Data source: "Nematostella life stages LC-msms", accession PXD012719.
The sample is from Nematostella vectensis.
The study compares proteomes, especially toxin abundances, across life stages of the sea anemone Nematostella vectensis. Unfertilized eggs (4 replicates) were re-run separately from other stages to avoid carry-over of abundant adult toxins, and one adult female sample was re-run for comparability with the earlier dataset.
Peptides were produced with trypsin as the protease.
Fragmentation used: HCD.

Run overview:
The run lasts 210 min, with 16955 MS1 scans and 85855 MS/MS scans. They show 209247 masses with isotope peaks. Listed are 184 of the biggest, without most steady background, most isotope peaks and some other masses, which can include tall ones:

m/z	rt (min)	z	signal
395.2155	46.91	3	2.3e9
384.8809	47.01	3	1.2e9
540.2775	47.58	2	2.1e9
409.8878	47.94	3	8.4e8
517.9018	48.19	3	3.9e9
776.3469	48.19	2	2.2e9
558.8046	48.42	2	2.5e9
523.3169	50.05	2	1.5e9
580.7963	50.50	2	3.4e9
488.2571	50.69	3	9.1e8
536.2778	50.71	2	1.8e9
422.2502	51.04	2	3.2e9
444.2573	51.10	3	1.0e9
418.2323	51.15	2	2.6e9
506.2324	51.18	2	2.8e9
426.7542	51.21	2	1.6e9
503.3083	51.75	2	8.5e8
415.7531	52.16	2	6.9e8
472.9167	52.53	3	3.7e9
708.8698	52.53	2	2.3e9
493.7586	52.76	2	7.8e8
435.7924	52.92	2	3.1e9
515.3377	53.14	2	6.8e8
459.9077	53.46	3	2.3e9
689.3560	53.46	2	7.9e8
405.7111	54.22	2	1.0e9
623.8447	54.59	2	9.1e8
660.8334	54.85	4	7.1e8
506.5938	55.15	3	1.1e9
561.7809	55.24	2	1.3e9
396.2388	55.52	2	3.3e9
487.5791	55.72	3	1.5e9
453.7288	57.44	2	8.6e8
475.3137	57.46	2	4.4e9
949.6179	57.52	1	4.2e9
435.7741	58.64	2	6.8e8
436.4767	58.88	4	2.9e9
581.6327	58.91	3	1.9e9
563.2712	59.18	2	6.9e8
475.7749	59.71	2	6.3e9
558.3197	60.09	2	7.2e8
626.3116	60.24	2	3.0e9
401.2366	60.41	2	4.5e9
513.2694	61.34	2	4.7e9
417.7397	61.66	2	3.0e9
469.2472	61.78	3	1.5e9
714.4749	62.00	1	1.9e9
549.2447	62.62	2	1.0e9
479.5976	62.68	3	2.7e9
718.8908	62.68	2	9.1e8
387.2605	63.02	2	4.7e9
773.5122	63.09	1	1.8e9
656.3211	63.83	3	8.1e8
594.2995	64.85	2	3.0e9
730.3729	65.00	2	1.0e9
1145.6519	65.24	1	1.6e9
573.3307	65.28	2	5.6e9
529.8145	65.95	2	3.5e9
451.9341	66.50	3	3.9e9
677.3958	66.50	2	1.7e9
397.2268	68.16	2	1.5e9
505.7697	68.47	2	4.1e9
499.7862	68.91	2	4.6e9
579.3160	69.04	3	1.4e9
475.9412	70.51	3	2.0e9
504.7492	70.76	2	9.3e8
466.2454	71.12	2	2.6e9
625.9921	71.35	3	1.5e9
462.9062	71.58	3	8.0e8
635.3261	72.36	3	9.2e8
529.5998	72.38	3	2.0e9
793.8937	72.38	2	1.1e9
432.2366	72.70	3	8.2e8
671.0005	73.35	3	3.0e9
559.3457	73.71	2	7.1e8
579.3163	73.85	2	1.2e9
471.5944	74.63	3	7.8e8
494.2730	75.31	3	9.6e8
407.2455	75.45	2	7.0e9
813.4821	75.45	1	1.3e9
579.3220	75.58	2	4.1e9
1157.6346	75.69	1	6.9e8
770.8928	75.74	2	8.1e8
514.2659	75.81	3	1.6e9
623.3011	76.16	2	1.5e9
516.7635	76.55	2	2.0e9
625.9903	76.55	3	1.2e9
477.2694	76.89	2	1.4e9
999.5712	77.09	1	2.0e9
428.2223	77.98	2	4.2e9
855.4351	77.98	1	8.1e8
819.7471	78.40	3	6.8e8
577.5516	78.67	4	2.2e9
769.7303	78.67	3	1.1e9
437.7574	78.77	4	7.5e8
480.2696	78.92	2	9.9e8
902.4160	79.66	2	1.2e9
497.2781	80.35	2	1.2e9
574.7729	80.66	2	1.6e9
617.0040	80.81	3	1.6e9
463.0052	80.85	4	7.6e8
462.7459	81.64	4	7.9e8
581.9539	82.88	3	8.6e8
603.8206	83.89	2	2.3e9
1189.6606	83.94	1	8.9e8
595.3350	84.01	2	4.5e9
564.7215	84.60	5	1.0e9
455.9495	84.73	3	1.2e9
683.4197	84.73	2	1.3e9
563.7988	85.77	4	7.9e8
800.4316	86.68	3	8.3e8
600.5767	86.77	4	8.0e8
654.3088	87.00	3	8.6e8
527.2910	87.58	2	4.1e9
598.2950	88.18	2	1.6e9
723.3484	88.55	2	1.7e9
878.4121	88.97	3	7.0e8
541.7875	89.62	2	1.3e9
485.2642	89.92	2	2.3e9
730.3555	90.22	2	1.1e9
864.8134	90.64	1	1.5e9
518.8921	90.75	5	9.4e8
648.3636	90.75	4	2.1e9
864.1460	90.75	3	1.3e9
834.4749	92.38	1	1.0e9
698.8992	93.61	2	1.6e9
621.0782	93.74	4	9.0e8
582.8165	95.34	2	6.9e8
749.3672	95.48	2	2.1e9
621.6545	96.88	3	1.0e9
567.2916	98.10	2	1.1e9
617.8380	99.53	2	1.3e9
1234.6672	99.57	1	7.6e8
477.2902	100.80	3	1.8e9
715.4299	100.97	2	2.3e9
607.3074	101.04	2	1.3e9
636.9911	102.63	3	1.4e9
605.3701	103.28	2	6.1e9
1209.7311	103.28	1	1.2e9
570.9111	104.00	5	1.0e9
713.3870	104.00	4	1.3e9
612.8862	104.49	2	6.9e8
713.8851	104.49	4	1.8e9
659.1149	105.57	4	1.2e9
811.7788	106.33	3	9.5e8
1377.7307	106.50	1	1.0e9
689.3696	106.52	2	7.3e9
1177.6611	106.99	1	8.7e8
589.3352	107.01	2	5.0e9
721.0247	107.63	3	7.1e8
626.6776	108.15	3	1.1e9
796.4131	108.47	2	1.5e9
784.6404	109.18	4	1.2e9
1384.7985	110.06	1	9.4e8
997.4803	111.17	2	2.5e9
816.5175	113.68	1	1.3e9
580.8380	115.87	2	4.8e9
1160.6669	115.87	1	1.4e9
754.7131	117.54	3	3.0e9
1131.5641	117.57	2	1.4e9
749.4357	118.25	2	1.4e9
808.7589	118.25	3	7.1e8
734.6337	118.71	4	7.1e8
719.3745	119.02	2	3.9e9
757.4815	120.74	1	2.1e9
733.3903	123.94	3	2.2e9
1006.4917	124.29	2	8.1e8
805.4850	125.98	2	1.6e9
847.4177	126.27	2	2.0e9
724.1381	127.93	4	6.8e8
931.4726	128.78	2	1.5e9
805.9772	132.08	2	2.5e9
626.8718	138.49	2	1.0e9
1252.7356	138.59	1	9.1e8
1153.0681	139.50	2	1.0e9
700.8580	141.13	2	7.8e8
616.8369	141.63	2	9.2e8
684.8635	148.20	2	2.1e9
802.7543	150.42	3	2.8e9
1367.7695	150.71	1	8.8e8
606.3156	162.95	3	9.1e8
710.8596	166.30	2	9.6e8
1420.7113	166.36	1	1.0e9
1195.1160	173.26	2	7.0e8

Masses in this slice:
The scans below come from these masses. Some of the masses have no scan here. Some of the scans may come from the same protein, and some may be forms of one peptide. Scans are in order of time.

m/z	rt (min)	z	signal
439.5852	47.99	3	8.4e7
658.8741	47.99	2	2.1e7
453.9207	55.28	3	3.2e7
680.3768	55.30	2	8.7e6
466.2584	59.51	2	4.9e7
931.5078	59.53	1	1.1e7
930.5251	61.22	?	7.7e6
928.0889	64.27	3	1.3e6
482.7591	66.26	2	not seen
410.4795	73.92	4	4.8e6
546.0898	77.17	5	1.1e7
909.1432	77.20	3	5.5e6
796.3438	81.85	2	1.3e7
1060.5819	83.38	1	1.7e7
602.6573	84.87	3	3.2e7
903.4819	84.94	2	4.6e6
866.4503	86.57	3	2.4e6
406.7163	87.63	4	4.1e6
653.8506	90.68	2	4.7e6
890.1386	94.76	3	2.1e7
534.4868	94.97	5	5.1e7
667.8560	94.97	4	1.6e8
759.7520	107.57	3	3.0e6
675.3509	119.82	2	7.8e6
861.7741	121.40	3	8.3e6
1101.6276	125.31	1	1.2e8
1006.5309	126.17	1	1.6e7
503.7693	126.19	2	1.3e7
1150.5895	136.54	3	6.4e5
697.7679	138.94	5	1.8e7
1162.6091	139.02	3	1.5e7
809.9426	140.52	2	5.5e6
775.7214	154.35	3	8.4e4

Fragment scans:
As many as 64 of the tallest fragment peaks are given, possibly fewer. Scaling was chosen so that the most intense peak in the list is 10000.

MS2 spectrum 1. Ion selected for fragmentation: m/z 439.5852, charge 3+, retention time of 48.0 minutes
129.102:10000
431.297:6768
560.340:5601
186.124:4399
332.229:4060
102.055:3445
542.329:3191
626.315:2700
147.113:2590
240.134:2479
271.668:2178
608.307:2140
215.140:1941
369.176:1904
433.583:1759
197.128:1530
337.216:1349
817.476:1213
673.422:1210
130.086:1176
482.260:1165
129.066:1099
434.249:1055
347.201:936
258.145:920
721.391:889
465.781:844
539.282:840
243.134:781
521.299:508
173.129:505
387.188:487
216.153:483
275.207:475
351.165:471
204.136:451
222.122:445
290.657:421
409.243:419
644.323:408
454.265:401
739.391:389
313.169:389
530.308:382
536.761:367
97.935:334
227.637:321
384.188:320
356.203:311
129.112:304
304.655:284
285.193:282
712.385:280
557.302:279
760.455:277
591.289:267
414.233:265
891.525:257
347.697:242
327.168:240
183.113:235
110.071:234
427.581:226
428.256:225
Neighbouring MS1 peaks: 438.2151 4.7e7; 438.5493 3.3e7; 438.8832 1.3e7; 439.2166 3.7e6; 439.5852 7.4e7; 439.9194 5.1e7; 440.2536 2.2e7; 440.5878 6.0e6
Interpretation: EKELGSLEVGKK
Est. probability: 99%
Source protein: Amidohydrolase 3 domain-containing protein (NEMVEDRAFT_v1g202708, A7RVE1)
Identified fragments:
147.11: y1 +K
275.21: y2 +K
332.23: y3 +G
431.30: y4 +V
216.15: y4 2+
560.34: y5 +E
673.42: y6 +L
337.22: y6 2+
760.46: y7 +S
817.48: y8 +G
409.24: y8 2+
465.78: y9 2+ +L
530.31: y10 2+ +E
258.15: b2 +EK
387.19: b3 +E
644.32: b6 +LGS
129.10: y1-H2O
130.09: y1-NH3
542.33: y5-H2O
271.67: y5-H2O 2+
521.30: y10-H2O 2+
240.13: b2-H2O
369.18: b3-H2O
482.26: b4-H2O
539.28: b5-H2O
626.32: b6-H2O
739.39: b7-H2O
102.06: a1
433.58: p-H2O 3+
186.12: int GK
215.14: int EL-CO
243.13: int EL
285.19: int VGK
414.23: int EVGK

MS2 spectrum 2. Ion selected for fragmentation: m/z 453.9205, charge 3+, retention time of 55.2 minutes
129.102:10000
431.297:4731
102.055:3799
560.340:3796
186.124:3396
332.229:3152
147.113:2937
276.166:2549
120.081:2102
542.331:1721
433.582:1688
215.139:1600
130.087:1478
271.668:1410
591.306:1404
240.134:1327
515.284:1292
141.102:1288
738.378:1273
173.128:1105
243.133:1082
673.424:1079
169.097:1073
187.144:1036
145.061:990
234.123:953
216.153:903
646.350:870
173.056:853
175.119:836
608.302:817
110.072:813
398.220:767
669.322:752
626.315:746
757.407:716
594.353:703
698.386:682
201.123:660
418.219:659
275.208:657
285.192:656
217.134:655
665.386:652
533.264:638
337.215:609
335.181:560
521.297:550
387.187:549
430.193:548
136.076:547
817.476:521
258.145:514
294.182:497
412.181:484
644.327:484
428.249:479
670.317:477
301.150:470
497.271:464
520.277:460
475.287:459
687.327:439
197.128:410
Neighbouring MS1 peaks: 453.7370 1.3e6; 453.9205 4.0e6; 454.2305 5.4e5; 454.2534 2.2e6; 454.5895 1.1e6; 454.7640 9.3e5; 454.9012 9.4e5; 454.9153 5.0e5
Against scan 1, the neutral mass is about 43.01 Da heavier. Recurring here: that scan's y2, y3, y4, y4 2+, y5, y6, y6 2+ and y8. Moved by the same mass: scan 1's b2 to 301.15, b3 to 430.19, b6 to 687.33.
Interpretation: [Carbamyl]-EKELGSLEVGKK
Est. probability: 85%
Could also be: anything else, probability 15%
Source protein: Amidohydrolase 3 domain-containing protein (NEMVEDRAFT_v1g202708, A7RVE1)
Identified fragments:
147.11: y1 +K
275.21: y2 +K
332.23: y3 +G
431.30: y4 +V
216.15: y4 2+
560.34: y5 +E
673.42: y6 +L
337.22: y6 2+
817.48: y8 +GS
594.35: y11 2+ +KEL
173.06: b1 +[Carbamyl]-E
301.15: b2 +K
430.19: b3 +E
687.33: b6 +LGS
129.10: y1-H2O
130.09: y1-NH3
542.33: y5-H2O
271.67: y5-H2O 2+
521.30: y10-H2O 2+
412.18: b3-H2O
669.32: b6-H2O
145.06: a1
240.13: int LGS-H2O
258.15: int LGS
285.19: int VGK
387.19: int ELGS
428.25: int KELG
102.06: imm. E

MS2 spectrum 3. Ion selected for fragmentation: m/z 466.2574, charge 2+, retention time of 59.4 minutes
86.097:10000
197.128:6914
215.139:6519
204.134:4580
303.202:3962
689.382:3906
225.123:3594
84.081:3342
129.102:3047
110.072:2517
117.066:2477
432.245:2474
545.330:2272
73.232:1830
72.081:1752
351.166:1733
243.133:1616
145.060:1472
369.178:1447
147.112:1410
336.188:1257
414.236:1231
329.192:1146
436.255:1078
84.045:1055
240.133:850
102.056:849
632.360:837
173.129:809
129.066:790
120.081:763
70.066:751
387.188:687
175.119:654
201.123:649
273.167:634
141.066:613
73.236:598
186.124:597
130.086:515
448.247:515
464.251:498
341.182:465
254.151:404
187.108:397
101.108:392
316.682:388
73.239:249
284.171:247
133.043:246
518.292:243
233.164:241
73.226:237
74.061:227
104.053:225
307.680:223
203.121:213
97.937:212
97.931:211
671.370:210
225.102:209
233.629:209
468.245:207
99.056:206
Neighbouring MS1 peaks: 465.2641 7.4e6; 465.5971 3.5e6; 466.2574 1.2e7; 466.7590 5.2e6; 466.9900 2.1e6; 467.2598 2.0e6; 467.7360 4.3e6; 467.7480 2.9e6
Against scan 1, this peptide measures about 385.23 Da lighter. Recurring here: scan 1's y1. Moved by the same mass, divided by the ion's charge: that scan's y8 to 432.25 (y4 here), y9 2+ to 273.17 (y5 2+ here).
Interpretation: ELGSLEVGK
Est. probability: 99%
Source protein: Amidohydrolase 3 domain-containing protein (NEMVEDRAFT_v1g202708, A7RVE1)
Identified fragments:
147.11: y1 +K
204.13: y2 +G
303.20: y3 +V
432.25: y4 +E
545.33: y5 +L
273.17: y5 2+
632.36: y6 +S
316.68: y6 2+
689.38: y7 +G
243.13: b2 +EL
387.19: b4 +GS
129.10: y1-H2O
130.09: y1-NH3
186.12: y2-H2O
187.11: y2-NH3
414.24: y4-H2O
307.68: y6-H2O 2+
671.37: y7-H2O
336.19: y7-H2O 2+
225.12: b2-H2O
369.18: b4-H2O
102.06: a1
215.14: a2
117.07: int GS-CO
145.06: int GS
173.13: int SL-CO
201.12: int SL
72.08: imm. V
84.05: imm. E-H2O
84.08: imm. K-NH3
86.10: imm. L/I
101.11: imm. K

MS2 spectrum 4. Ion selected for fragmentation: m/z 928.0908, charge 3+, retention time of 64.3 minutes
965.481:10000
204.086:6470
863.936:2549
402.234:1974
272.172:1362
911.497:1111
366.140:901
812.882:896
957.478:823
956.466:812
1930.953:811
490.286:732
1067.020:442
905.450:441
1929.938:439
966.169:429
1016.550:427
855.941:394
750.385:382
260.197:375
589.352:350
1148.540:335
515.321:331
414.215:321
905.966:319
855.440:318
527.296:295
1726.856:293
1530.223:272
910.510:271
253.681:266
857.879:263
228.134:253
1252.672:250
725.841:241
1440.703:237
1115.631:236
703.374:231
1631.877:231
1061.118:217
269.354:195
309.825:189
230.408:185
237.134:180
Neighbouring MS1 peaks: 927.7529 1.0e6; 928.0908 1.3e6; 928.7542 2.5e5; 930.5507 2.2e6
Interpretation: LN[Glycan:HexNAc2Hex4]C[Carbamidomethyl]SHVNEAIVTEIK via the M+1 peak
Est. probability: 90%
Source protein: Uncharacterized protein (NEMVEDRAFT_v1g238047, A7RG96)
Identified fragments:
260.20: y2 +IK
490.29: y4 +TE
589.35: y5 +V
1016.55: y9
1115.63: y10 +V
1252.67: y11 +H
750.39: y13 2+ +C[Carbamidomethyl]S
228.13: b2 +LN
237.13: y4-NH3 2+
725.84: b13-NH3 2+
204.09: HexNAc
366.14: HexHexNAc
863.94: Y0 2+
965.48: Y1 2+
1067.02: Y2 2+
1726.86: Y0
1929.94: Y1
1930.95: Y1 isotope

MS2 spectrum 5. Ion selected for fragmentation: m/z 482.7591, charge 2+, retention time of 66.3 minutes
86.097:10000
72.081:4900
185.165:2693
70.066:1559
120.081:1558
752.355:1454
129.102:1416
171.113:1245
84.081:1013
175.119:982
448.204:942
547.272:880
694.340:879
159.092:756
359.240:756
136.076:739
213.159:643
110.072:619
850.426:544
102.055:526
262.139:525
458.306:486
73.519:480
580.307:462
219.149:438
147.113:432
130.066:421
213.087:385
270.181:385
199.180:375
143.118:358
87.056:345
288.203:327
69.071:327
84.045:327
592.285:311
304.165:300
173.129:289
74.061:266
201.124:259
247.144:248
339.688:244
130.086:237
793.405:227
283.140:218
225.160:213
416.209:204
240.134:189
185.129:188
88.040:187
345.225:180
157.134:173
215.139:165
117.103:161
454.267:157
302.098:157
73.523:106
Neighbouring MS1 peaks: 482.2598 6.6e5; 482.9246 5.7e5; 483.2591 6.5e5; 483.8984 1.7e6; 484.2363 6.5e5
Interpretation: IGVFVGEDK via the M+1 peak
Est. probability: 90%
Could also be: LVGDELYR, probability 10%
Source protein: NADH dehydrogenase [ubiquinone] 1 alpha subcomplex subunit 12 (NEMVEDRAFT_v1g181597, A7RT53)
Identified fragments, taking the likeliest candidate:
147.11: y1 +K
262.14: y2 +D
448.20: y4 +GE
547.27: y5 +V
694.34: y6 +F
793.41: y7 +V
850.43: y8 +G
171.11: b2 +IG
270.18: b3 +V
129.10: y1-H2O
130.09: y1-NH3
143.12: a2
219.15: int VF-CO
247.14: int VF
302.10: int GED
304.17: int GVF
72.08: imm. V
84.05: imm. E-H2O
84.08: imm. K-NH3
86.10: imm. L/I
88.04: imm. D
102.06: imm. E
120.08: imm. F

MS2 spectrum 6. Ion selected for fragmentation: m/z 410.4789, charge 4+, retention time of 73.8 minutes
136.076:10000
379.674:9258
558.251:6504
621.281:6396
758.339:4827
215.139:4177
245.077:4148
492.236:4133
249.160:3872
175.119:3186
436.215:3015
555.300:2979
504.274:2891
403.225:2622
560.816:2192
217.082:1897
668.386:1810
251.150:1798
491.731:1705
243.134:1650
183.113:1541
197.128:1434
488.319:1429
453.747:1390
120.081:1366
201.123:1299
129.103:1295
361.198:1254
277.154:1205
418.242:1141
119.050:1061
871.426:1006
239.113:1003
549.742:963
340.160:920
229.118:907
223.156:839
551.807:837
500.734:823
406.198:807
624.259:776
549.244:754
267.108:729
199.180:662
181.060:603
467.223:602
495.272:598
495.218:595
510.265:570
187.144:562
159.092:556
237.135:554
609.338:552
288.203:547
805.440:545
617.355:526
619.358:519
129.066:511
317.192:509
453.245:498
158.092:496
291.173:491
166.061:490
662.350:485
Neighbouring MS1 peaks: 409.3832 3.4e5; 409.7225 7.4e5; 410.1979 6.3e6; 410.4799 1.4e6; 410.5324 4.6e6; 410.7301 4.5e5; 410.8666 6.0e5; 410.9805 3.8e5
Interpretation: YLEIITTHLHTAAR
Est. probability: 99%
Source protein: Beta-hexosaminidase (NEMVEDRAFT_v1g248668, A7T3N0)
Identified fragments:
175.12: y1 +R
317.19: y3 +AA
418.24: y4 +T
555.30: y5 +H
668.39: y6 +L
805.44: y7 +H
403.23: y7 2+
453.75: y8 2+ +T
504.27: y9 2+ +T
560.82: y10 2+ +I
617.36: y11 2+ +I
277.15: b2 +YL
406.20: b3 +E
158.09: y1-NH3
495.27: y9-H2O 2+
551.81: y10-H2O 2+
249.16: a2
340.16: int TTH
453.25: int ITTH
136.08: imm. Y

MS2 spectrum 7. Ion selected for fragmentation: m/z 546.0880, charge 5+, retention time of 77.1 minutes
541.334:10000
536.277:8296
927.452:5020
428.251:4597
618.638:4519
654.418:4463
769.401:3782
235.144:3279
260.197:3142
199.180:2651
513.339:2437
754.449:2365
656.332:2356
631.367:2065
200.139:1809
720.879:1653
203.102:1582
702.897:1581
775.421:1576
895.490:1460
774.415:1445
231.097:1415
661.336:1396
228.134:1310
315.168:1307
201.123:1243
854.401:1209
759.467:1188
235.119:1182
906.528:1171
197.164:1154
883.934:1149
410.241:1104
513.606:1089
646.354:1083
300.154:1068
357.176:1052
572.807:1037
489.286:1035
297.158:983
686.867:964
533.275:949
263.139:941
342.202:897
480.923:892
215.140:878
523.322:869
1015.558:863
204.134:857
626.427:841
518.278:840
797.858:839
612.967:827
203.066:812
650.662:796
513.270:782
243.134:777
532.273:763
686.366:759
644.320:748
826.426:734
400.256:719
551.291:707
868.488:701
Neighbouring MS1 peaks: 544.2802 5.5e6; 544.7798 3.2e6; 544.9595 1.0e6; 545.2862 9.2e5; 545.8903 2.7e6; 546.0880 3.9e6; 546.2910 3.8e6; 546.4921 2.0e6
Interpretation: unidentified

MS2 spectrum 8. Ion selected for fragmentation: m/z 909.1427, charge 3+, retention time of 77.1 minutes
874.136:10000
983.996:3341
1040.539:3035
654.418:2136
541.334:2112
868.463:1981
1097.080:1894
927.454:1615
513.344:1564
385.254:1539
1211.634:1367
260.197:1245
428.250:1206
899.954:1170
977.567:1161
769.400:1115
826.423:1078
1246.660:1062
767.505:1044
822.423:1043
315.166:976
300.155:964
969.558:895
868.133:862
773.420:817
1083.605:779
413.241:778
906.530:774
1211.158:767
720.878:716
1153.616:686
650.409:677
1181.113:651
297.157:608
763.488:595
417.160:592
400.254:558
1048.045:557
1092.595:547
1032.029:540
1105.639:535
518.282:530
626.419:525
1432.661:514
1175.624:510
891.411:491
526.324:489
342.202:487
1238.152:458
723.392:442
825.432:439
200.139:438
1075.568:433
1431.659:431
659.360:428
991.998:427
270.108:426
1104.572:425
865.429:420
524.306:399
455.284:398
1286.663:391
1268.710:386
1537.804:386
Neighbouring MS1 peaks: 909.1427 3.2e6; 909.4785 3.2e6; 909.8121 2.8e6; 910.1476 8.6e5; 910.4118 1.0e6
Interpretation: none found

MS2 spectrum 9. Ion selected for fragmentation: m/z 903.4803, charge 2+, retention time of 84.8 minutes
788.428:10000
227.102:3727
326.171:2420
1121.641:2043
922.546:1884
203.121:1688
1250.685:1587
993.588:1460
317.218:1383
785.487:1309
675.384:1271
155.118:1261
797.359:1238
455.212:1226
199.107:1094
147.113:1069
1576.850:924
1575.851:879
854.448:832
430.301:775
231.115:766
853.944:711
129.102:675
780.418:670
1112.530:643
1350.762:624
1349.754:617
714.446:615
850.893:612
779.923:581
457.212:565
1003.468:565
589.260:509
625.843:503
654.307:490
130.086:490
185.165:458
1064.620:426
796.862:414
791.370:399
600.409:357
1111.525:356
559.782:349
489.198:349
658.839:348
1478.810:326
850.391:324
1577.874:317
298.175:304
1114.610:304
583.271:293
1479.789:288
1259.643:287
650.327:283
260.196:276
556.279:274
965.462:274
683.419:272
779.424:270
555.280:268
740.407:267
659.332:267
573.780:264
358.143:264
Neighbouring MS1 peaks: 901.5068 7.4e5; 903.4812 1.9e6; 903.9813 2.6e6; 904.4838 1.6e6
Interpretation: VMPEVEGAAHANGLLGLK
Est. probability: 99%
Source protein: Beta-hexosaminidase (NEMVEDRAFT_v1g248668, A7T3N0)
Identified fragments:
147.11: y1 +K
260.20: y2 +L
317.22: y3 +G
430.30: y4 +L
600.41: y6 +GL
714.45: y7 +N
785.49: y8 +A
922.55: y9 +H
993.59: y10 +A
1064.62: y11 +A
1121.64: y12 +G
1250.69: y13 +E
625.84: y13 2+
1349.75: y14 +V
675.38: y14 2+
1478.81: y15 +E
1575.85: y16 +P
788.43: y16 2+
853.94: y17 2+ +M
231.12: b2 +VM
457.21: b4 +PE
556.28: b5 +V
129.10: y1-H2O
130.09: y1-NH3
779.42: y16-H2O 2+
779.92: y16-NH3 2+
1003.47: b10-H2O
203.12: a2
199.11: int PE-CO
227.10: int PE
326.17: int PEV
358.14: int MPE
455.21: int PEVE
583.27: int PEVEGA
780.42: y16-NH3 2+ isotope
854.45: y17 2+ isotope
1350.76: y14 isotope
1576.85: y16 isotope

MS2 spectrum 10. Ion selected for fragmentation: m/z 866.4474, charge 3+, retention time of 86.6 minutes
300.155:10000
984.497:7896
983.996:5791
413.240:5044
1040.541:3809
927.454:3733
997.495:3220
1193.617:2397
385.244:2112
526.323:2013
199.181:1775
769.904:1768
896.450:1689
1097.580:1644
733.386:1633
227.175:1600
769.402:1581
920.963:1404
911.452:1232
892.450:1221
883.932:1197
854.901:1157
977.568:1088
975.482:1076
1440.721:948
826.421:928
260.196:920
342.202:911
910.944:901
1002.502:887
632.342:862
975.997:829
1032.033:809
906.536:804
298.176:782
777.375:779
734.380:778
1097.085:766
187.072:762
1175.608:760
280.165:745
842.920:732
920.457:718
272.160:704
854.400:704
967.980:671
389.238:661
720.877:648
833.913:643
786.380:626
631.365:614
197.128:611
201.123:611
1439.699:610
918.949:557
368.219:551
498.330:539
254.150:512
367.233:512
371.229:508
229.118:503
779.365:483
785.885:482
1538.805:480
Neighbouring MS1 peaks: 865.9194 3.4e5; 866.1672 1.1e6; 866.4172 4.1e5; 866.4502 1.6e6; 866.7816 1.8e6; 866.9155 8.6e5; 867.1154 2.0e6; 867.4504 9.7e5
Interpretation: ADLLIISDNPH[Carbamidomethyl]QMDAFKLEEIK
Est. probability: 25%
Could also be: ADLLIISDNPHQM[Carbamidomethyl]DAFKLEEIK, probability 10%; anything else, probability 65%
Source protein: Amidohydrolase 3 domain-containing protein (NEMVEDRAFT_v1g202708, A7RVE1), if the peptide is right
Identified fragments, taking the likeliest candidate:
260.20: y2 +IK
389.24: y3 +E
631.37: y5 +LE
906.54: y7 +FK
977.57: y8 +A
187.07: b2 +AD
300.16: b3 +L
413.24: b4 +L
526.32: b5 +I
984.00: b17 2+
1040.54: b18 2+ +L
371.23: y3-H2O
927.45: y15-H2O 2+
910.94: b16-H2O 2+
975.48: b17-NH3 2+
272.16: a3
385.24: a4
498.33: a5
199.18: int LL-CO
201.12: int IS
227.18: int LL
229.12: int DL
342.20: int DLL
911.45: b16-H2O 2+ isotope
984.50: b17 2+ isotope

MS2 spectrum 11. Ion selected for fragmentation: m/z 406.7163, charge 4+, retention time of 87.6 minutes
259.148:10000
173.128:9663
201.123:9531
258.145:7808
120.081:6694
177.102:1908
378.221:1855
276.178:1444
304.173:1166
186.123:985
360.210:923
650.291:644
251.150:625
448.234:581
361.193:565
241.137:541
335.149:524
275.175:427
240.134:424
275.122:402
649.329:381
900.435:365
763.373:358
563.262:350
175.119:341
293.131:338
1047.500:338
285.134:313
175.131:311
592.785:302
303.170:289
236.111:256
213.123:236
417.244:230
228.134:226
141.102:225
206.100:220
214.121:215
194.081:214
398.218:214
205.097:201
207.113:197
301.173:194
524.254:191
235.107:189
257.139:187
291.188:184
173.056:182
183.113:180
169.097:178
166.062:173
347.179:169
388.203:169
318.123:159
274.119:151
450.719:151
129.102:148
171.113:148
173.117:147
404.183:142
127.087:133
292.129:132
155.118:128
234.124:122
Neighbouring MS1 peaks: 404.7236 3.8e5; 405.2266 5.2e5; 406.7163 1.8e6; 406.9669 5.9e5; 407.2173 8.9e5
Interpretation: LNVLHFHLSDLC[Carbamidomethyl]R
Est. probability: 99%
Source protein: Beta-hexosaminidase (NEMVEDRAFT_v1g248668, A7T3N0)
Identified fragments:
175.12: y1 +R
335.15: y2 +C[Carbamidomethyl]
448.23: y3 +L
563.26: y4 +D
650.29: y5 +S
763.37: y6 +L
900.44: y7 +H
450.72: y7 2+
1047.50: y8 +F
524.25: y8 2+
592.79: y9 2+ +H
649.33: y10 2+ +L
228.13: b2 +LN
318.12: y2-NH3
120.08: imm. F

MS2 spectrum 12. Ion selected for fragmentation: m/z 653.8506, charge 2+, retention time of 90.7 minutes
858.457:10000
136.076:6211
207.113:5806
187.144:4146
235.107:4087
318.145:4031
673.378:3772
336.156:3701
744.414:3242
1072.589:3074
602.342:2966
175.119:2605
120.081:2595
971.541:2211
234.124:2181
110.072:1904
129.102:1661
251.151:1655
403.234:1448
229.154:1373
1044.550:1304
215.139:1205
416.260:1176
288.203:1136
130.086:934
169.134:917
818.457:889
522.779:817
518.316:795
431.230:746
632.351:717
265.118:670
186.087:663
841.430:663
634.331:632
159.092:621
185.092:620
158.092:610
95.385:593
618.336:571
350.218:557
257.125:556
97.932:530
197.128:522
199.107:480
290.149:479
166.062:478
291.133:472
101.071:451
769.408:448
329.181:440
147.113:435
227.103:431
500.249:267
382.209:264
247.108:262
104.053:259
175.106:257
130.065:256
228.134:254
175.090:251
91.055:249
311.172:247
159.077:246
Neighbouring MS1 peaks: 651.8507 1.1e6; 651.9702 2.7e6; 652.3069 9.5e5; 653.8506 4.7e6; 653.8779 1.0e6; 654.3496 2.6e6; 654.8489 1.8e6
Interpretation: AYTINAAWQLR
Est. probability: 99%
Source protein: Amidohydrolase 3 domain-containing protein (NEMVEDRAFT_v1g202708, A7RVE1)
Identified fragments:
175.12: y1 +R
288.20: y2 +L
416.26: y3 +Q
602.34: y4 +W
673.38: y5 +A
744.41: y6 +A
858.46: y7 +N
971.54: y8 +I
1072.59: y9 +T
618.34: y10 2+ +Y
235.11: b2 +AY
336.16: b3 +T
158.09: y1-NH3
841.43: y7-NH3
318.15: b3-H2O
431.23: b4-H2O
207.11: a2
186.09: int NA
187.14: int TI-CO
197.13: int TI-H2O
215.14: int TI
228.13: int IN
247.11: int YT-H2O
257.13: int NAA
265.12: int YT
311.17: int TIN-H2O
329.18: int TIN
101.07: imm. Q
136.08: imm. Y
159.09: imm. W

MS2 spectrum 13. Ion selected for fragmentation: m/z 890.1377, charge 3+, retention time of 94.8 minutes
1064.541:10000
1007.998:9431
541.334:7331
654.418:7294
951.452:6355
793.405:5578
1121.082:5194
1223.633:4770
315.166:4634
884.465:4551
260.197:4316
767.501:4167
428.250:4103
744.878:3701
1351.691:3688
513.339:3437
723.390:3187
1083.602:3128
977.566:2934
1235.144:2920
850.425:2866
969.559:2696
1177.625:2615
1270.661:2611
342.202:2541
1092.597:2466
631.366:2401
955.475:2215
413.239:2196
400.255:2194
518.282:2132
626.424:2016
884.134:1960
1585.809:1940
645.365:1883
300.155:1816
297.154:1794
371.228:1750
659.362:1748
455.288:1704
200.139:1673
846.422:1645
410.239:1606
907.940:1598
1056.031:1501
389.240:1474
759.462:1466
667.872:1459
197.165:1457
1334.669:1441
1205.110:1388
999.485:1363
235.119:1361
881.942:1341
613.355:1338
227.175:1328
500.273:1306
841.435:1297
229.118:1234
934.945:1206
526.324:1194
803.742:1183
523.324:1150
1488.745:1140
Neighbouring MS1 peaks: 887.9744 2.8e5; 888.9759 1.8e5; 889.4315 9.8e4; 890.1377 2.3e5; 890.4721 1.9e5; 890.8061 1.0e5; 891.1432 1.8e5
Interpretation: KADLLIISDNPHQMDAFKLEEIK
Est. probability: 99%
Source protein: Amidohydrolase 3 domain-containing protein (NEMVEDRAFT_v1g202708, A7RVE1)
Identified fragments:
260.20: y2 +IK
389.24: y3 +E
518.28: y4 +E
631.37: y5 +L
759.46: y6 +K
977.57: y8 +AF
1092.60: y9 +D
1223.63: y10 +M
1351.69: y11 +Q
1488.75: y12 +H
744.88: y12 2+
1585.81: y13 +P
793.41: y13 2+
850.43: y14 2+ +N
907.94: y15 2+ +D
951.45: y16 2+ +S
1008.00: y17 2+ +I
1064.54: y18 2+ +I
1121.08: y19 2+ +L
1177.63: y20 2+ +L
1235.14: y21 2+ +D
1270.66: y22 2+ +A
200.14: b2 +KA
315.17: b3 +D
428.25: b4 +L
541.33: b5 +L
654.42: b6 +I
767.50: b7 +I
969.56: b9 +SD
1083.60: b10 +N
659.36: b12 2+ +PH
723.39: b13 2+ +Q
846.42: b15 2+ +MD
881.94: b16 2+ +A
955.48: b17 2+ +F
1205.11: b21 2+
371.23: y3-H2O
500.27: y4-H2O
613.36: y5-H2O
1334.67: y11-NH3
999.49: y17-NH3 2+
1056.03: y18-NH3 2+
297.15: b3-H2O
410.24: b4-H2O
523.32: b5-H2O
400.26: a4
513.34: a5
626.42: a6
884.13: p-H2O 3+
884.47: p-NH3 3+
227.18: int LL
229.12: int DL
235.12: int PH
300.16: int ADL
342.20: int DLL
413.24: int ADLL
455.29: int DLLI

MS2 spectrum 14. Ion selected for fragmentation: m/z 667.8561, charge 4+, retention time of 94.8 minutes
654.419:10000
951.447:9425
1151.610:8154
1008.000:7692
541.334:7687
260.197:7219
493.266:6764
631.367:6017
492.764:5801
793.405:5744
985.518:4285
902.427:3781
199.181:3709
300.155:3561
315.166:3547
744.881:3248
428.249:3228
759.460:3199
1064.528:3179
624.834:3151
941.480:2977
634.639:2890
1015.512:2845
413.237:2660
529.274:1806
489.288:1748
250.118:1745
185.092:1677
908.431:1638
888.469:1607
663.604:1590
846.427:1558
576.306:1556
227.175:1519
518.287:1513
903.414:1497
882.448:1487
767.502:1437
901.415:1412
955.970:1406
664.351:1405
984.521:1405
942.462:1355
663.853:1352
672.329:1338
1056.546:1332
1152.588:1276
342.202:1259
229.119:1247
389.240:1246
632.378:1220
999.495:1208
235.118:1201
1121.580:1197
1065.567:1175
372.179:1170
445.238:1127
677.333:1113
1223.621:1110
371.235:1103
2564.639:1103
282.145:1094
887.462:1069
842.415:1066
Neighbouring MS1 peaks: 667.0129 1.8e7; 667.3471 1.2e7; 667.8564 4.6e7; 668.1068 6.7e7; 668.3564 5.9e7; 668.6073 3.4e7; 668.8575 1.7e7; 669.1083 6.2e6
Same neutral mass as scan 13, in a different charge state and at about the same time. Shared peaks include that scan's y5, y6, y10, y12 2+, y13 2+, y16 2+, y17 2+ and y18 2+.
Interpretation: KADLLIISDNPHQMDAFKLEEIK
Est. probability: 99%
Source protein: Amidohydrolase 3 domain-containing protein (NEMVEDRAFT_v1g202708, A7RVE1)
Identified fragments:
260.20: y2 +IK
389.24: y3 +E
518.29: y4 +E
631.37: y5 +L
759.46: y6 +K
489.29: y8 2+ +AF
1223.62: y10 +MD
744.88: y12 2+ +HQ
793.41: y13 2+ +P
529.27: y13 3+
951.45: y16 2+ +SDN
634.64: y16 3+
1008.00: y17 2+ +I
672.33: y17 3+
1064.53: y18 2+ +I
315.17: b3 +KAD
428.25: b4 +L
541.33: b5 +L
654.42: b6 +I
767.50: b7 +I
846.43: b15 2+
942.46: y16-H2O 2+
999.50: y17-NH3 2+
663.60: p-NH3 4+
199.18: int LL-CO
227.18: int LL
229.12: int DL
235.12: int PH
300.16: int ADL
342.20: int DLL
372.18: int LEE
413.24: int ADLL
663.85: p-NH3 4+ isotope

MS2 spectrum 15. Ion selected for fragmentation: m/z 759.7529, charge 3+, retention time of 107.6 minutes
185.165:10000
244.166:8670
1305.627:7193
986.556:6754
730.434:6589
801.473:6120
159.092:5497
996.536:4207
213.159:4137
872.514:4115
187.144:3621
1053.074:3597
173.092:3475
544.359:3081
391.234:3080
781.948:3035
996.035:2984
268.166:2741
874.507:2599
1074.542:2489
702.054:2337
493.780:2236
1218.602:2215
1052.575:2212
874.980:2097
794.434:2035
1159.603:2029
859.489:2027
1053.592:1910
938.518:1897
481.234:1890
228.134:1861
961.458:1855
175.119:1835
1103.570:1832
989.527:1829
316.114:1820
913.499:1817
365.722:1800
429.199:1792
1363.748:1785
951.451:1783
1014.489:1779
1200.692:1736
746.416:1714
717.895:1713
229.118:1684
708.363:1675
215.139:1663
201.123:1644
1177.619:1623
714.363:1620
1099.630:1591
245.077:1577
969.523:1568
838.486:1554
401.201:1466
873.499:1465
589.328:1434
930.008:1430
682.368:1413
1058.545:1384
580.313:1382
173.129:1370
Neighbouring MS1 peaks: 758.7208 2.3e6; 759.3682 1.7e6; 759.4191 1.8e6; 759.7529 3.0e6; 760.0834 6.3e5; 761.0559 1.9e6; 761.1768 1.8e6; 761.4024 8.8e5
Interpretation: ATLDEALKAYTINAAWQLRK via the M+1 peak
Est. probability: 99%
Source protein: Amidohydrolase 3 domain-containing protein (NEMVEDRAFT_v1g202708, A7RVE1)
Identified fragments:
544.36: y4
730.43: y5 +W
365.72: y5 2+
801.47: y6 +A
872.51: y7 +A
986.56: y8 +N
493.78: y8 2+
1099.63: y9 +I
1200.69: y10 +T
1363.75: y11 +Y
682.37: y11 2+
717.90: y12 2+ +A
781.95: y13 2+ +K
838.49: y14 2+ +L
938.52: y16 2+ +EA
996.04: y17 2+ +D
1052.58: y18 2+ +L
702.05: y18 3+
173.09: b2 +AT
401.20: b4 +LD
714.36: b7 +EAL
913.50: b9 +KA
1177.62: b11 +YT
969.52: y8-NH3
930.01: y16-NH3 2+
268.17: b3-H2O
1058.55: b10-H2O
1159.60: b11-H2O
580.31: b11-H2O 2+
187.14: int TL-CO
201.12: int LD-CO
215.14: int TL
228.13: int IN
229.12: int LD
245.08: int DE
316.11: int DEA
429.20: int LDEA
159.09: imm. W
996.54: y17 2+ isotope
1053.07: y18 2+ isotope

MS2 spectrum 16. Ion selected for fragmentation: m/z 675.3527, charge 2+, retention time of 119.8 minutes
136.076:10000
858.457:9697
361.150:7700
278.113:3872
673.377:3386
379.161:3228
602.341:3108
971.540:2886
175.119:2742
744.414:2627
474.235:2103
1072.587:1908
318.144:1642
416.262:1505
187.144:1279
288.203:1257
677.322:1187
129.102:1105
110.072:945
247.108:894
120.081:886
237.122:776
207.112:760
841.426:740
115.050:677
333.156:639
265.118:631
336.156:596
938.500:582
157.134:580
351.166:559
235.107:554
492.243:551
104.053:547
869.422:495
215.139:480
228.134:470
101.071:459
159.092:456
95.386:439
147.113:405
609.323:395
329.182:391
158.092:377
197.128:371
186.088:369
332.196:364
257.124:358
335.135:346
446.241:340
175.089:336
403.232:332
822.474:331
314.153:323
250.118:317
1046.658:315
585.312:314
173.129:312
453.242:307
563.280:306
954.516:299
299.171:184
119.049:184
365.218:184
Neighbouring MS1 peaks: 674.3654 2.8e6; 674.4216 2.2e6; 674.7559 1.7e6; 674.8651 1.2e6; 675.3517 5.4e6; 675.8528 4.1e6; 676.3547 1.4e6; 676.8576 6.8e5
Compared with scan 12, this peptide measures about 43.00 Da heavier. Recurring here: scan 12's y2, y3, y4, y5, y6, y7, y8 and y9. Shifted by that mass: that scan's b2 to 278.11, b3 to 379.16.
Interpretation: [Carbamyl]-AYTINAAWQLR
Est. probability: 85%
Could also be: anything else, probability 15%
Source protein: Amidohydrolase 3 domain-containing protein (NEMVEDRAFT_v1g202708, A7RVE1)
Identified fragments:
175.12: y1 +R
288.20: y2 +L
416.26: y3 +Q
602.34: y4 +W
673.38: y5 +A
744.41: y6 +A
858.46: y7 +N
971.54: y8 +I
1072.59: y9 +T
115.05: b1 +[Carbamyl]-A
278.11: b2 +Y
379.16: b3 +T
492.24: b4 +I
677.32: b6 +NA
158.09: y1-NH3
585.31: y4-NH3
841.43: y7-NH3
954.52: y8-NH3
609.32: y10-H2O 2+
361.15: b3-H2O
474.24: b4-H2O
250.12: a2
351.17: a3
186.09: int NA
187.14: int TI-CO
197.13: int TI-H2O
215.14: int TI
228.13: int IN
237.12: int YT-CO
247.11: int YT-H2O
257.12: int NAA
265.12: int YT
299.17: int INA
329.18: int TIN
101.07: imm. Q
136.08: imm. Y
159.09: imm. W

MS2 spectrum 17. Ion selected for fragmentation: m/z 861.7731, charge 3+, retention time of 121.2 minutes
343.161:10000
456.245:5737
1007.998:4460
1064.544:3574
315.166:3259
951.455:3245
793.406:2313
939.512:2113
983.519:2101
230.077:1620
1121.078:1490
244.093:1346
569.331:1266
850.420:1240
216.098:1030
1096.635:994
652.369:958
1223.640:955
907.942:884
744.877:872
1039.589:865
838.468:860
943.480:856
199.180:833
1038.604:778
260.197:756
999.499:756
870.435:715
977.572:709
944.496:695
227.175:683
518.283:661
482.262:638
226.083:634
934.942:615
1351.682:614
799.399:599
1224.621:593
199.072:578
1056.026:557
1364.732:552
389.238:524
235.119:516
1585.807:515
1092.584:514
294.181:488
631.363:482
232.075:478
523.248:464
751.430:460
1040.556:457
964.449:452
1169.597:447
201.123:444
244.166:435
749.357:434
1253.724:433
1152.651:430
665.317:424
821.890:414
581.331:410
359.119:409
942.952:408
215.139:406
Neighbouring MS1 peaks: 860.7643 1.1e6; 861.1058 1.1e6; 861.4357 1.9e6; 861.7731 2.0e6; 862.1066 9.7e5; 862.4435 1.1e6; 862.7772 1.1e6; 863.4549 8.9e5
Compared with scan 13, the neutral mass is about 85.09 Da lighter. Recurring here: that scan's y13, y13 2+, y14 2+, y15 2+, y16 2+, y17 2+, y18 2+ and y19 2+. Shifted by that mass: scan 13's b3 to 230.08 (b2 here), b4 to 343.16 (b3 here), b5 to 456.25 (b4 here), b6 to 569.33 (b5 here).
Interpretation: [Carbamyl]-ADLLIISDNPHQMDAFKLEEIK
Est. probability: 85%
Could also be: anything else, probability 15%
Source protein: Amidohydrolase 3 domain-containing protein (NEMVEDRAFT_v1g202708, A7RVE1)
Identified fragments:
260.20: y2 +IK
389.24: y3 +E
518.28: y4 +E
631.36: y5 +L
977.57: y8 +AFK
1092.58: y9 +D
1223.64: y10 +M
1351.68: y11 +Q
744.88: y12 2+ +H
1585.81: y13 +P
793.41: y13 2+
850.42: y14 2+ +N
907.94: y15 2+ +D
951.46: y16 2+ +S
1008.00: y17 2+ +I
1064.54: y18 2+ +I
1121.08: y19 2+ +L
230.08: b2 +[Carbamyl]-AD
343.16: b3 +L
456.25: b4 +L
569.33: b5 +I
942.95: y16-NH3 2+
999.50: y17-NH3 2+
1056.03: y18-NH3 2+
751.43: b7-H2O
315.17: a3
199.18: int LL-CO
201.12: int IS
227.18: int LL
235.12: int PH

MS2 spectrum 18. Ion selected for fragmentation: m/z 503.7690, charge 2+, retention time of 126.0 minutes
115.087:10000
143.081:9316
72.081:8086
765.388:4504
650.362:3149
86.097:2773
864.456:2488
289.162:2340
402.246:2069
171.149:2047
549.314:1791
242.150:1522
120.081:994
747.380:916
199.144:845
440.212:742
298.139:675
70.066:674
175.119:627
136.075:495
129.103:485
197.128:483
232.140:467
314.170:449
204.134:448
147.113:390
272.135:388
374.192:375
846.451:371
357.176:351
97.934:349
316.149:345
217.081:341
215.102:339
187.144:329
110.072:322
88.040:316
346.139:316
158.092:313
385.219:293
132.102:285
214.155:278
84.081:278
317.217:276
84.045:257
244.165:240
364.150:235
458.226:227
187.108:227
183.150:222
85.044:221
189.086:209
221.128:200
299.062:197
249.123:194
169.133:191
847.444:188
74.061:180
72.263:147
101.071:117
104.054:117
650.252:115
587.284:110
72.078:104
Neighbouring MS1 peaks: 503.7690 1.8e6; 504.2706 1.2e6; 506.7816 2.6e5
Interpretation: [Carbamyl]-VVDTFLGGR
Est. probability: 85%
Could also be: anything else, probability 15%
Source protein: Amidohydrolase 3 domain-containing protein (NEMVEDRAFT_v1g202708, A7RVE1)
Identified fragments:
175.12: y1 +R
232.14: y2 +G
289.16: y3 +G
402.25: y4 +L
549.31: y5 +F
650.36: y6 +T
765.39: y7 +D
864.46: y8 +V
143.08: b1 +[Carbamyl]-V
242.15: b2 +V
357.18: b3 +D
458.23: b4 +T
158.09: y1-NH3
272.14: y3-NH3
385.22: y4-NH3
747.38: y7-H2O
374.19: y7-H2O 2+
846.45: y8-H2O
440.21: b4-H2O
587.28: b5-H2O
115.09: a1
214.16: a2
187.11: int VD-CO
189.09: int DT-CO
215.10: int VD
217.08: int DT
221.13: int TF-CO
249.12: int TF
298.14: int VDT-H2O
316.15: int VDT
346.14: int DTF-H2O
364.15: int DTF
72.08: imm. V
74.06: imm. T
86.10: imm. L/I
88.04: imm. D
120.08: imm. F

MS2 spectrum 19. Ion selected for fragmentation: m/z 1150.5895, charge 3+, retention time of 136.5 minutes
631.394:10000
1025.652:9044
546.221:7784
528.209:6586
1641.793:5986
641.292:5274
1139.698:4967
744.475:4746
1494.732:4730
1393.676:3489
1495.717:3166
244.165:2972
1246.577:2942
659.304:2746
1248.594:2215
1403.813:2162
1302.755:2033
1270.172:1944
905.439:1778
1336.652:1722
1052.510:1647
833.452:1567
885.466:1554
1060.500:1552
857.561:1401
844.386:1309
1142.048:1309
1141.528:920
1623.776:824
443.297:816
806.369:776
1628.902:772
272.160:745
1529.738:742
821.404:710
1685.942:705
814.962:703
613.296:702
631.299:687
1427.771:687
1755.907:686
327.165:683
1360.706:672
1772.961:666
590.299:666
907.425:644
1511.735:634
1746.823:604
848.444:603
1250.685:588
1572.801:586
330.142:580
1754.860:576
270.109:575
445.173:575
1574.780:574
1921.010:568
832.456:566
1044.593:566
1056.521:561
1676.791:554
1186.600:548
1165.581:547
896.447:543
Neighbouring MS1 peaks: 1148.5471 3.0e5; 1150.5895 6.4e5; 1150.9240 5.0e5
Interpretation: AVTMKPESTDWPSVFSGPQTYNPAIIPVFLR via the M+1 peak
Est. probability: 90%
Source protein: Small ribosomal subunit protein mS35 mitochondrial conserved domain-containing protein (NEMVEDRAFT_v1g220979, A7T1L7)
Identified fragments:
631.39: y5
744.48: y6 +I
857.56: y7 +I
1025.65: y9 +PA
1139.70: y10 +N
1302.76: y11 +Y
1403.81: y12 +T
1628.90: y14 +PQ
814.96: y14 2+
1685.94: y15 +G
1772.96: y16 +S
272.16: b3 +AVT
1060.50: b10
1246.58: b11 +W
1529.74: b14 +PSV
1676.79: b15 +F
1511.74: b14-H2O
1746.82: b16-NH3
244.17: a3
327.17: int PQT

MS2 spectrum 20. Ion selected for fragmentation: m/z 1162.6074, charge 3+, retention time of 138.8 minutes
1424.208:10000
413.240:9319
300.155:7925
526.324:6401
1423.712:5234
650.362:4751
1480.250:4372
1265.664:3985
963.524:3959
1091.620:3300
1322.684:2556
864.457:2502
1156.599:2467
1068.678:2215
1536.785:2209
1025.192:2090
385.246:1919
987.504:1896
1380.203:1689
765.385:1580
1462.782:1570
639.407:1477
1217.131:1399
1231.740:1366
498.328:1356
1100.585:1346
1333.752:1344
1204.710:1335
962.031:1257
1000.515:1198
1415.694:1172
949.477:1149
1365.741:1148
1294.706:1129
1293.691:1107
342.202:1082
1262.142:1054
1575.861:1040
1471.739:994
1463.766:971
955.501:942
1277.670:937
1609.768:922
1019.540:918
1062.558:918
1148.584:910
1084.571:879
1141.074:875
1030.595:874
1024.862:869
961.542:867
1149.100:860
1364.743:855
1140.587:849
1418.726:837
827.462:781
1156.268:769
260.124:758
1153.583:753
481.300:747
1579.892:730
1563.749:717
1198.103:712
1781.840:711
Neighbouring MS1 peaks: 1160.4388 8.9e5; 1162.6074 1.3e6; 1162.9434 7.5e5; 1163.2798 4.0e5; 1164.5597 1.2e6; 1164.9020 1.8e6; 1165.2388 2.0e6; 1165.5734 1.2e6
Interpretation: ADLLIISDNPHQMDAFKLEEIKVVDTFLGGR via the M+1 peak
Est. probability: 99%
Source protein: Amidohydrolase 3 domain-containing protein (NEMVEDRAFT_v1g202708, A7RVE1)
Identified fragments:
650.36: y6
765.39: y7 +D
864.46: y8 +V
963.52: y9 +V
1091.62: y10 +K
1204.71: y11 +I
1333.75: y12 +E
1462.78: y13 +E
1575.86: y14 +L
961.54: y17 2+ +AFK
1084.57: y19 2+ +MD
1148.58: y20 2+ +Q
1217.13: y21 2+ +H
1265.66: y22 2+ +P
1322.68: y23 2+ +N
1380.20: y24 2+ +D
1423.71: y25 2+ +S
1480.25: y26 2+ +I
1536.79: y27 2+ +I
1062.56: y28 3+ +L
300.16: b3 +ADL
413.24: b4 +L
526.32: b5 +I
639.41: b6 +I
955.50: b9 +SDN
1563.75: b14
1781.84: b16 +AF
1141.07: b20 2+
1471.74: y26-NH3 2+
385.25: a4
498.33: a5
1156.27: p-H2O 3+
1156.60: p-NH3 3+
342.20: int DLL
1424.21: y25 2+ isotope

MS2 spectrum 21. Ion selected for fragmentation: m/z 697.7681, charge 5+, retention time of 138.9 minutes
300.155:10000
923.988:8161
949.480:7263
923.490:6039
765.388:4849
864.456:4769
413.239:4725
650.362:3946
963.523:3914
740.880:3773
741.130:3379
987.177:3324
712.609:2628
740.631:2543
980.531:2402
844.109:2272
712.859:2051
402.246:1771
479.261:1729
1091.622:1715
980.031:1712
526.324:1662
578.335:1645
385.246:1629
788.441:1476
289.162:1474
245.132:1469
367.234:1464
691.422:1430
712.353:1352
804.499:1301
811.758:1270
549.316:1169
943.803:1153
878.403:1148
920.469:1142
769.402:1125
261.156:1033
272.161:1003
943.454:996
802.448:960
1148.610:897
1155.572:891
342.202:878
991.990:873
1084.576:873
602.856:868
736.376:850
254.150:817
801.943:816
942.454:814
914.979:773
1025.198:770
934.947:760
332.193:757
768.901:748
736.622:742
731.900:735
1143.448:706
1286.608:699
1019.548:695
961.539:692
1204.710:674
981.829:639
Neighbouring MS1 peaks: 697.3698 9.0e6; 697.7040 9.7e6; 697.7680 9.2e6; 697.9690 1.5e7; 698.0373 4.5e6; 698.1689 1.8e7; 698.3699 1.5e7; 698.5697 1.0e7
Compared with scan 18, the neutral mass is about 2478.28 Da heavier. Shared peaks include scan 18's y3, y4, y5, y6, y7 and y8.
Interpretation: ADLLIISDNPHQMDAFKLEEIKVVDTFLGGR
Est. probability: 99%
Source protein: Amidohydrolase 3 domain-containing protein (NEMVEDRAFT_v1g202708, A7RVE1)
Identified fragments:
289.16: y3 +GGR
402.25: y4 +L
549.32: y5 +F
650.36: y6 +T
765.39: y7 +D
864.46: y8 +V
963.52: y9 +V
1091.62: y10 +K
1204.71: y11 +I
602.86: y11 2+
731.90: y13 2+ +EE
788.44: y14 2+ +L
961.54: y17 2+ +AFK
1084.58: y19 2+ +MD
1148.61: y20 2+ +Q
811.76: y21 3+ +H
844.11: y22 3+ +P
920.47: y24 3+ +DN
949.48: y25 3+ +S
987.18: y26 3+ +I
300.16: b3 +ADL
413.24: b4 +L
526.32: b5 +I
272.16: a3
385.25: a4
342.20: int DLL

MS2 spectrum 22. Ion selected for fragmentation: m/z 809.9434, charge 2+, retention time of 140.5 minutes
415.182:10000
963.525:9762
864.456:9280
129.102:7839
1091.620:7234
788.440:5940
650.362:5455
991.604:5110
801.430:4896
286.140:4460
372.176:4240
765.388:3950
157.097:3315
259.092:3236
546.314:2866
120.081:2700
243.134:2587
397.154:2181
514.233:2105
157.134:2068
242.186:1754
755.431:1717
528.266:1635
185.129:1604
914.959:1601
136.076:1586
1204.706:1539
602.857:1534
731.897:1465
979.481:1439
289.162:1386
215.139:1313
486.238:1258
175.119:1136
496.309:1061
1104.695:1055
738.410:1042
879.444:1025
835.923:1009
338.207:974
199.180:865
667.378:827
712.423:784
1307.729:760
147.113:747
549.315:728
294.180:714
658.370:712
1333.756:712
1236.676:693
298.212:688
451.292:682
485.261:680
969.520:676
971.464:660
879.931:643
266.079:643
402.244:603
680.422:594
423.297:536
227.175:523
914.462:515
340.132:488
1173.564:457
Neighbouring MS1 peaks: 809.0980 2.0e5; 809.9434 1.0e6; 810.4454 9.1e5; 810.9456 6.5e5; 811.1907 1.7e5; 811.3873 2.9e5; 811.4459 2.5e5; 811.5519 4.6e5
Relative to scan 18, this peptide measures about 612.35 Da heavier. The peaks in common include that scan's y1, y3, y4, y5, y6, y7 and y8. Moved by the same mass: that scan's b1 to 755.43 (b6 here), b3 to 969.52 (b8 here).
Interpretation: [Carbamyl]-LEEIKVVDTFLGGR
Est. probability: 90%
Source protein: Amidohydrolase 3 domain-containing protein (NEMVEDRAFT_v1g202708, A7RVE1)
Identified fragments:
175.12: y1 +R
289.16: y3 +GG
402.24: y4 +L
549.32: y5 +F
650.36: y6 +T
765.39: y7 +D
864.46: y8 +V
963.53: y9 +V
1091.62: y10 +K
546.31: y10 2+
1204.71: y11 +I
602.86: y11 2+
1333.76: y12 +E
667.38: y12 2+
731.90: y13 2+ +E
157.10: b1 +[Carbamyl]-L
286.14: b2 +E
415.18: b3 +E
528.27: b4 +I
755.43: b6 +KV
969.52: b8 +VD
485.26: b8 2+
658.37: y12-H2O 2+
738.41: b6-NH3
129.10: a1
801.43: p-NH3 2+
215.14: int EI-CO
242.19: int IK
243.13: int EI
259.09: int EE
372.18: int EEI
120.08: imm. F

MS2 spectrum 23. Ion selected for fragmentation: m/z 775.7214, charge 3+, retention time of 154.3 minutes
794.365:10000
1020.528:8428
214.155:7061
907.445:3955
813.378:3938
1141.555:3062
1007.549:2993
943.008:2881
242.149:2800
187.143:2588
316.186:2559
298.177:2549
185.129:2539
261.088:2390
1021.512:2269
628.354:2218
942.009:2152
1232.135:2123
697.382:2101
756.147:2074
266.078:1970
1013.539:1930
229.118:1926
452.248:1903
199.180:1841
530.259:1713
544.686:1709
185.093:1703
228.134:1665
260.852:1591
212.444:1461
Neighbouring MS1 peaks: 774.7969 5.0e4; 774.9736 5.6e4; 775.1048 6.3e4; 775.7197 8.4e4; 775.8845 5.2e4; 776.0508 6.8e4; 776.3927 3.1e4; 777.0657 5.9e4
Interpretation: RFFPMDLLYNTLDAMSYVK via the M+1 peak
Est. probability: 90%
Source protein: Beta-hexosaminidase (NEMVEDRAFT_v1g248668, A7T3N0)
Identified fragments:
813.38: y7
1141.56: y10 +NTL
794.37: b6
907.45: b7 +L
1020.53: b8 +L

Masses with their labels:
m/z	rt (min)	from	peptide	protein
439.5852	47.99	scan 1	EKELGSLEVGKK	Amidohydrolase 3 domain-containing protein (A7RVE1)
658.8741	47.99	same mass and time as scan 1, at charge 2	EKELGSLEVGKK	Amidohydrolase 3 domain-containing protein (A7RVE1)
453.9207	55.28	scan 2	[Carbamyl]-EKELGSLEVGKK	Amidohydrolase 3 domain-containing protein (A7RVE1)
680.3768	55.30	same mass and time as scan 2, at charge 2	[Carbamyl]-EKELGSLEVGKK	Amidohydrolase 3 domain-containing protein (A7RVE1)
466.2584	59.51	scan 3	ELGSLEVGK	Amidohydrolase 3 domain-containing protein (A7RVE1)
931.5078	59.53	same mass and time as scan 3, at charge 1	ELGSLEVGK	Amidohydrolase 3 domain-containing protein (A7RVE1)
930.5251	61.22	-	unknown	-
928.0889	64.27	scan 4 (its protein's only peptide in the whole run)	LN[Glycan:HexNAc2Hex4]C[Carbamidomethyl]SHVNEAIVTEIK via the M+1 peak	Uncharacterized protein (A7RG96) (rests on one peptide)
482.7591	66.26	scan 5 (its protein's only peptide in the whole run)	IGVFVGEDK via the M+1 peak	NADH dehydrogenase [ubiquinone] 1 alpha subcomplex subunit 12 (A7RT53) (rests on one peptide)
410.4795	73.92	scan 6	YLEIITTHLHTAAR	Beta-hexosaminidase (A7T3N0)
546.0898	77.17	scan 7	unknown	-
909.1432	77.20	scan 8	unknown	-
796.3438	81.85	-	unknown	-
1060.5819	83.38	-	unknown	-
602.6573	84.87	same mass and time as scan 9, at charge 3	VMPEVEGAAHANGLLGLK	Beta-hexosaminidase (A7T3N0)
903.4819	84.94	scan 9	VMPEVEGAAHANGLLGLK	Beta-hexosaminidase (A7T3N0)
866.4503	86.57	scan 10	ADLLIISDNPH[Carbamidomethyl]QMDAFKLEEIK (only a guess)	Amidohydrolase 3 domain-containing protein (A7RVE1), if the peptide is right
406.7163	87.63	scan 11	LNVLHFHLSDLC[Carbamidomethyl]R	Beta-hexosaminidase (A7T3N0)
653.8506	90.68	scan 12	AYTINAAWQLR	Amidohydrolase 3 domain-containing protein (A7RVE1)
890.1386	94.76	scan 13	KADLLIISDNPHQMDAFKLEEIK	Amidohydrolase 3 domain-containing protein (A7RVE1)
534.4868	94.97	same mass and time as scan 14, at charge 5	KADLLIISDNPHQMDAFKLEEIK	Amidohydrolase 3 domain-containing protein (A7RVE1)
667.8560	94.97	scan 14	KADLLIISDNPHQMDAFKLEEIK	Amidohydrolase 3 domain-containing protein (A7RVE1)
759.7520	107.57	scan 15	ATLDEALKAYTINAAWQLRK via the M+1 peak	Amidohydrolase 3 domain-containing protein (A7RVE1)
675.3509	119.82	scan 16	[Carbamyl]-AYTINAAWQLR	Amidohydrolase 3 domain-containing protein (A7RVE1)
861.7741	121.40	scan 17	[Carbamyl]-ADLLIISDNPHQMDAFKLEEIK	Amidohydrolase 3 domain-containing protein (A7RVE1)
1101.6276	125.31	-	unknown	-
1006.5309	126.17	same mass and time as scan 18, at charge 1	[Carbamyl]-VVDTFLGGR	Amidohydrolase 3 domain-containing protein (A7RVE1)
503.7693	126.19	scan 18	[Carbamyl]-VVDTFLGGR	Amidohydrolase 3 domain-containing protein (A7RVE1)
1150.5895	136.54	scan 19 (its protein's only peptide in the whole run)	AVTMKPESTDWPSVFSGPQTYNPAIIPVFLR via the M+1 peak	Small ribosomal subunit protein mS35 mitochondrial conserved domain-containing protein (A7T1L7) (rests on one peptide)
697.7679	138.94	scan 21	ADLLIISDNPHQMDAFKLEEIKVVDTFLGGR	Amidohydrolase 3 domain-containing protein (A7RVE1)
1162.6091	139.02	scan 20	ADLLIISDNPHQMDAFKLEEIKVVDTFLGGR via the M+1 peak	Amidohydrolase 3 domain-containing protein (A7RVE1)
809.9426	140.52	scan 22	[Carbamyl]-LEEIKVVDTFLGGR	Amidohydrolase 3 domain-containing protein (A7RVE1)
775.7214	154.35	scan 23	RFFPMDLLYNTLDAMSYVK via the M+1 peak	Beta-hexosaminidase (A7T3N0)

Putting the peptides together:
- Scans 1, 2, 3, 12, 13, 14, 15, 16, 17, 18, 20, 21 and 22: 9 peptides of Amidohydrolase 3 domain-containing protein (NEMVEDRAFT_v1g202708, A7RVE1). These scans cover residues 489-551 of its 572 residues. Scan 10 may belong here too.
- Scans 6, 9, 11 and 23: 4 peptides of Beta-hexosaminidase (NEMVEDRAFT_v1g248668, A7T3N0). These scans cover residues 72-85, 177-208 and 246-263 of its 525 residues.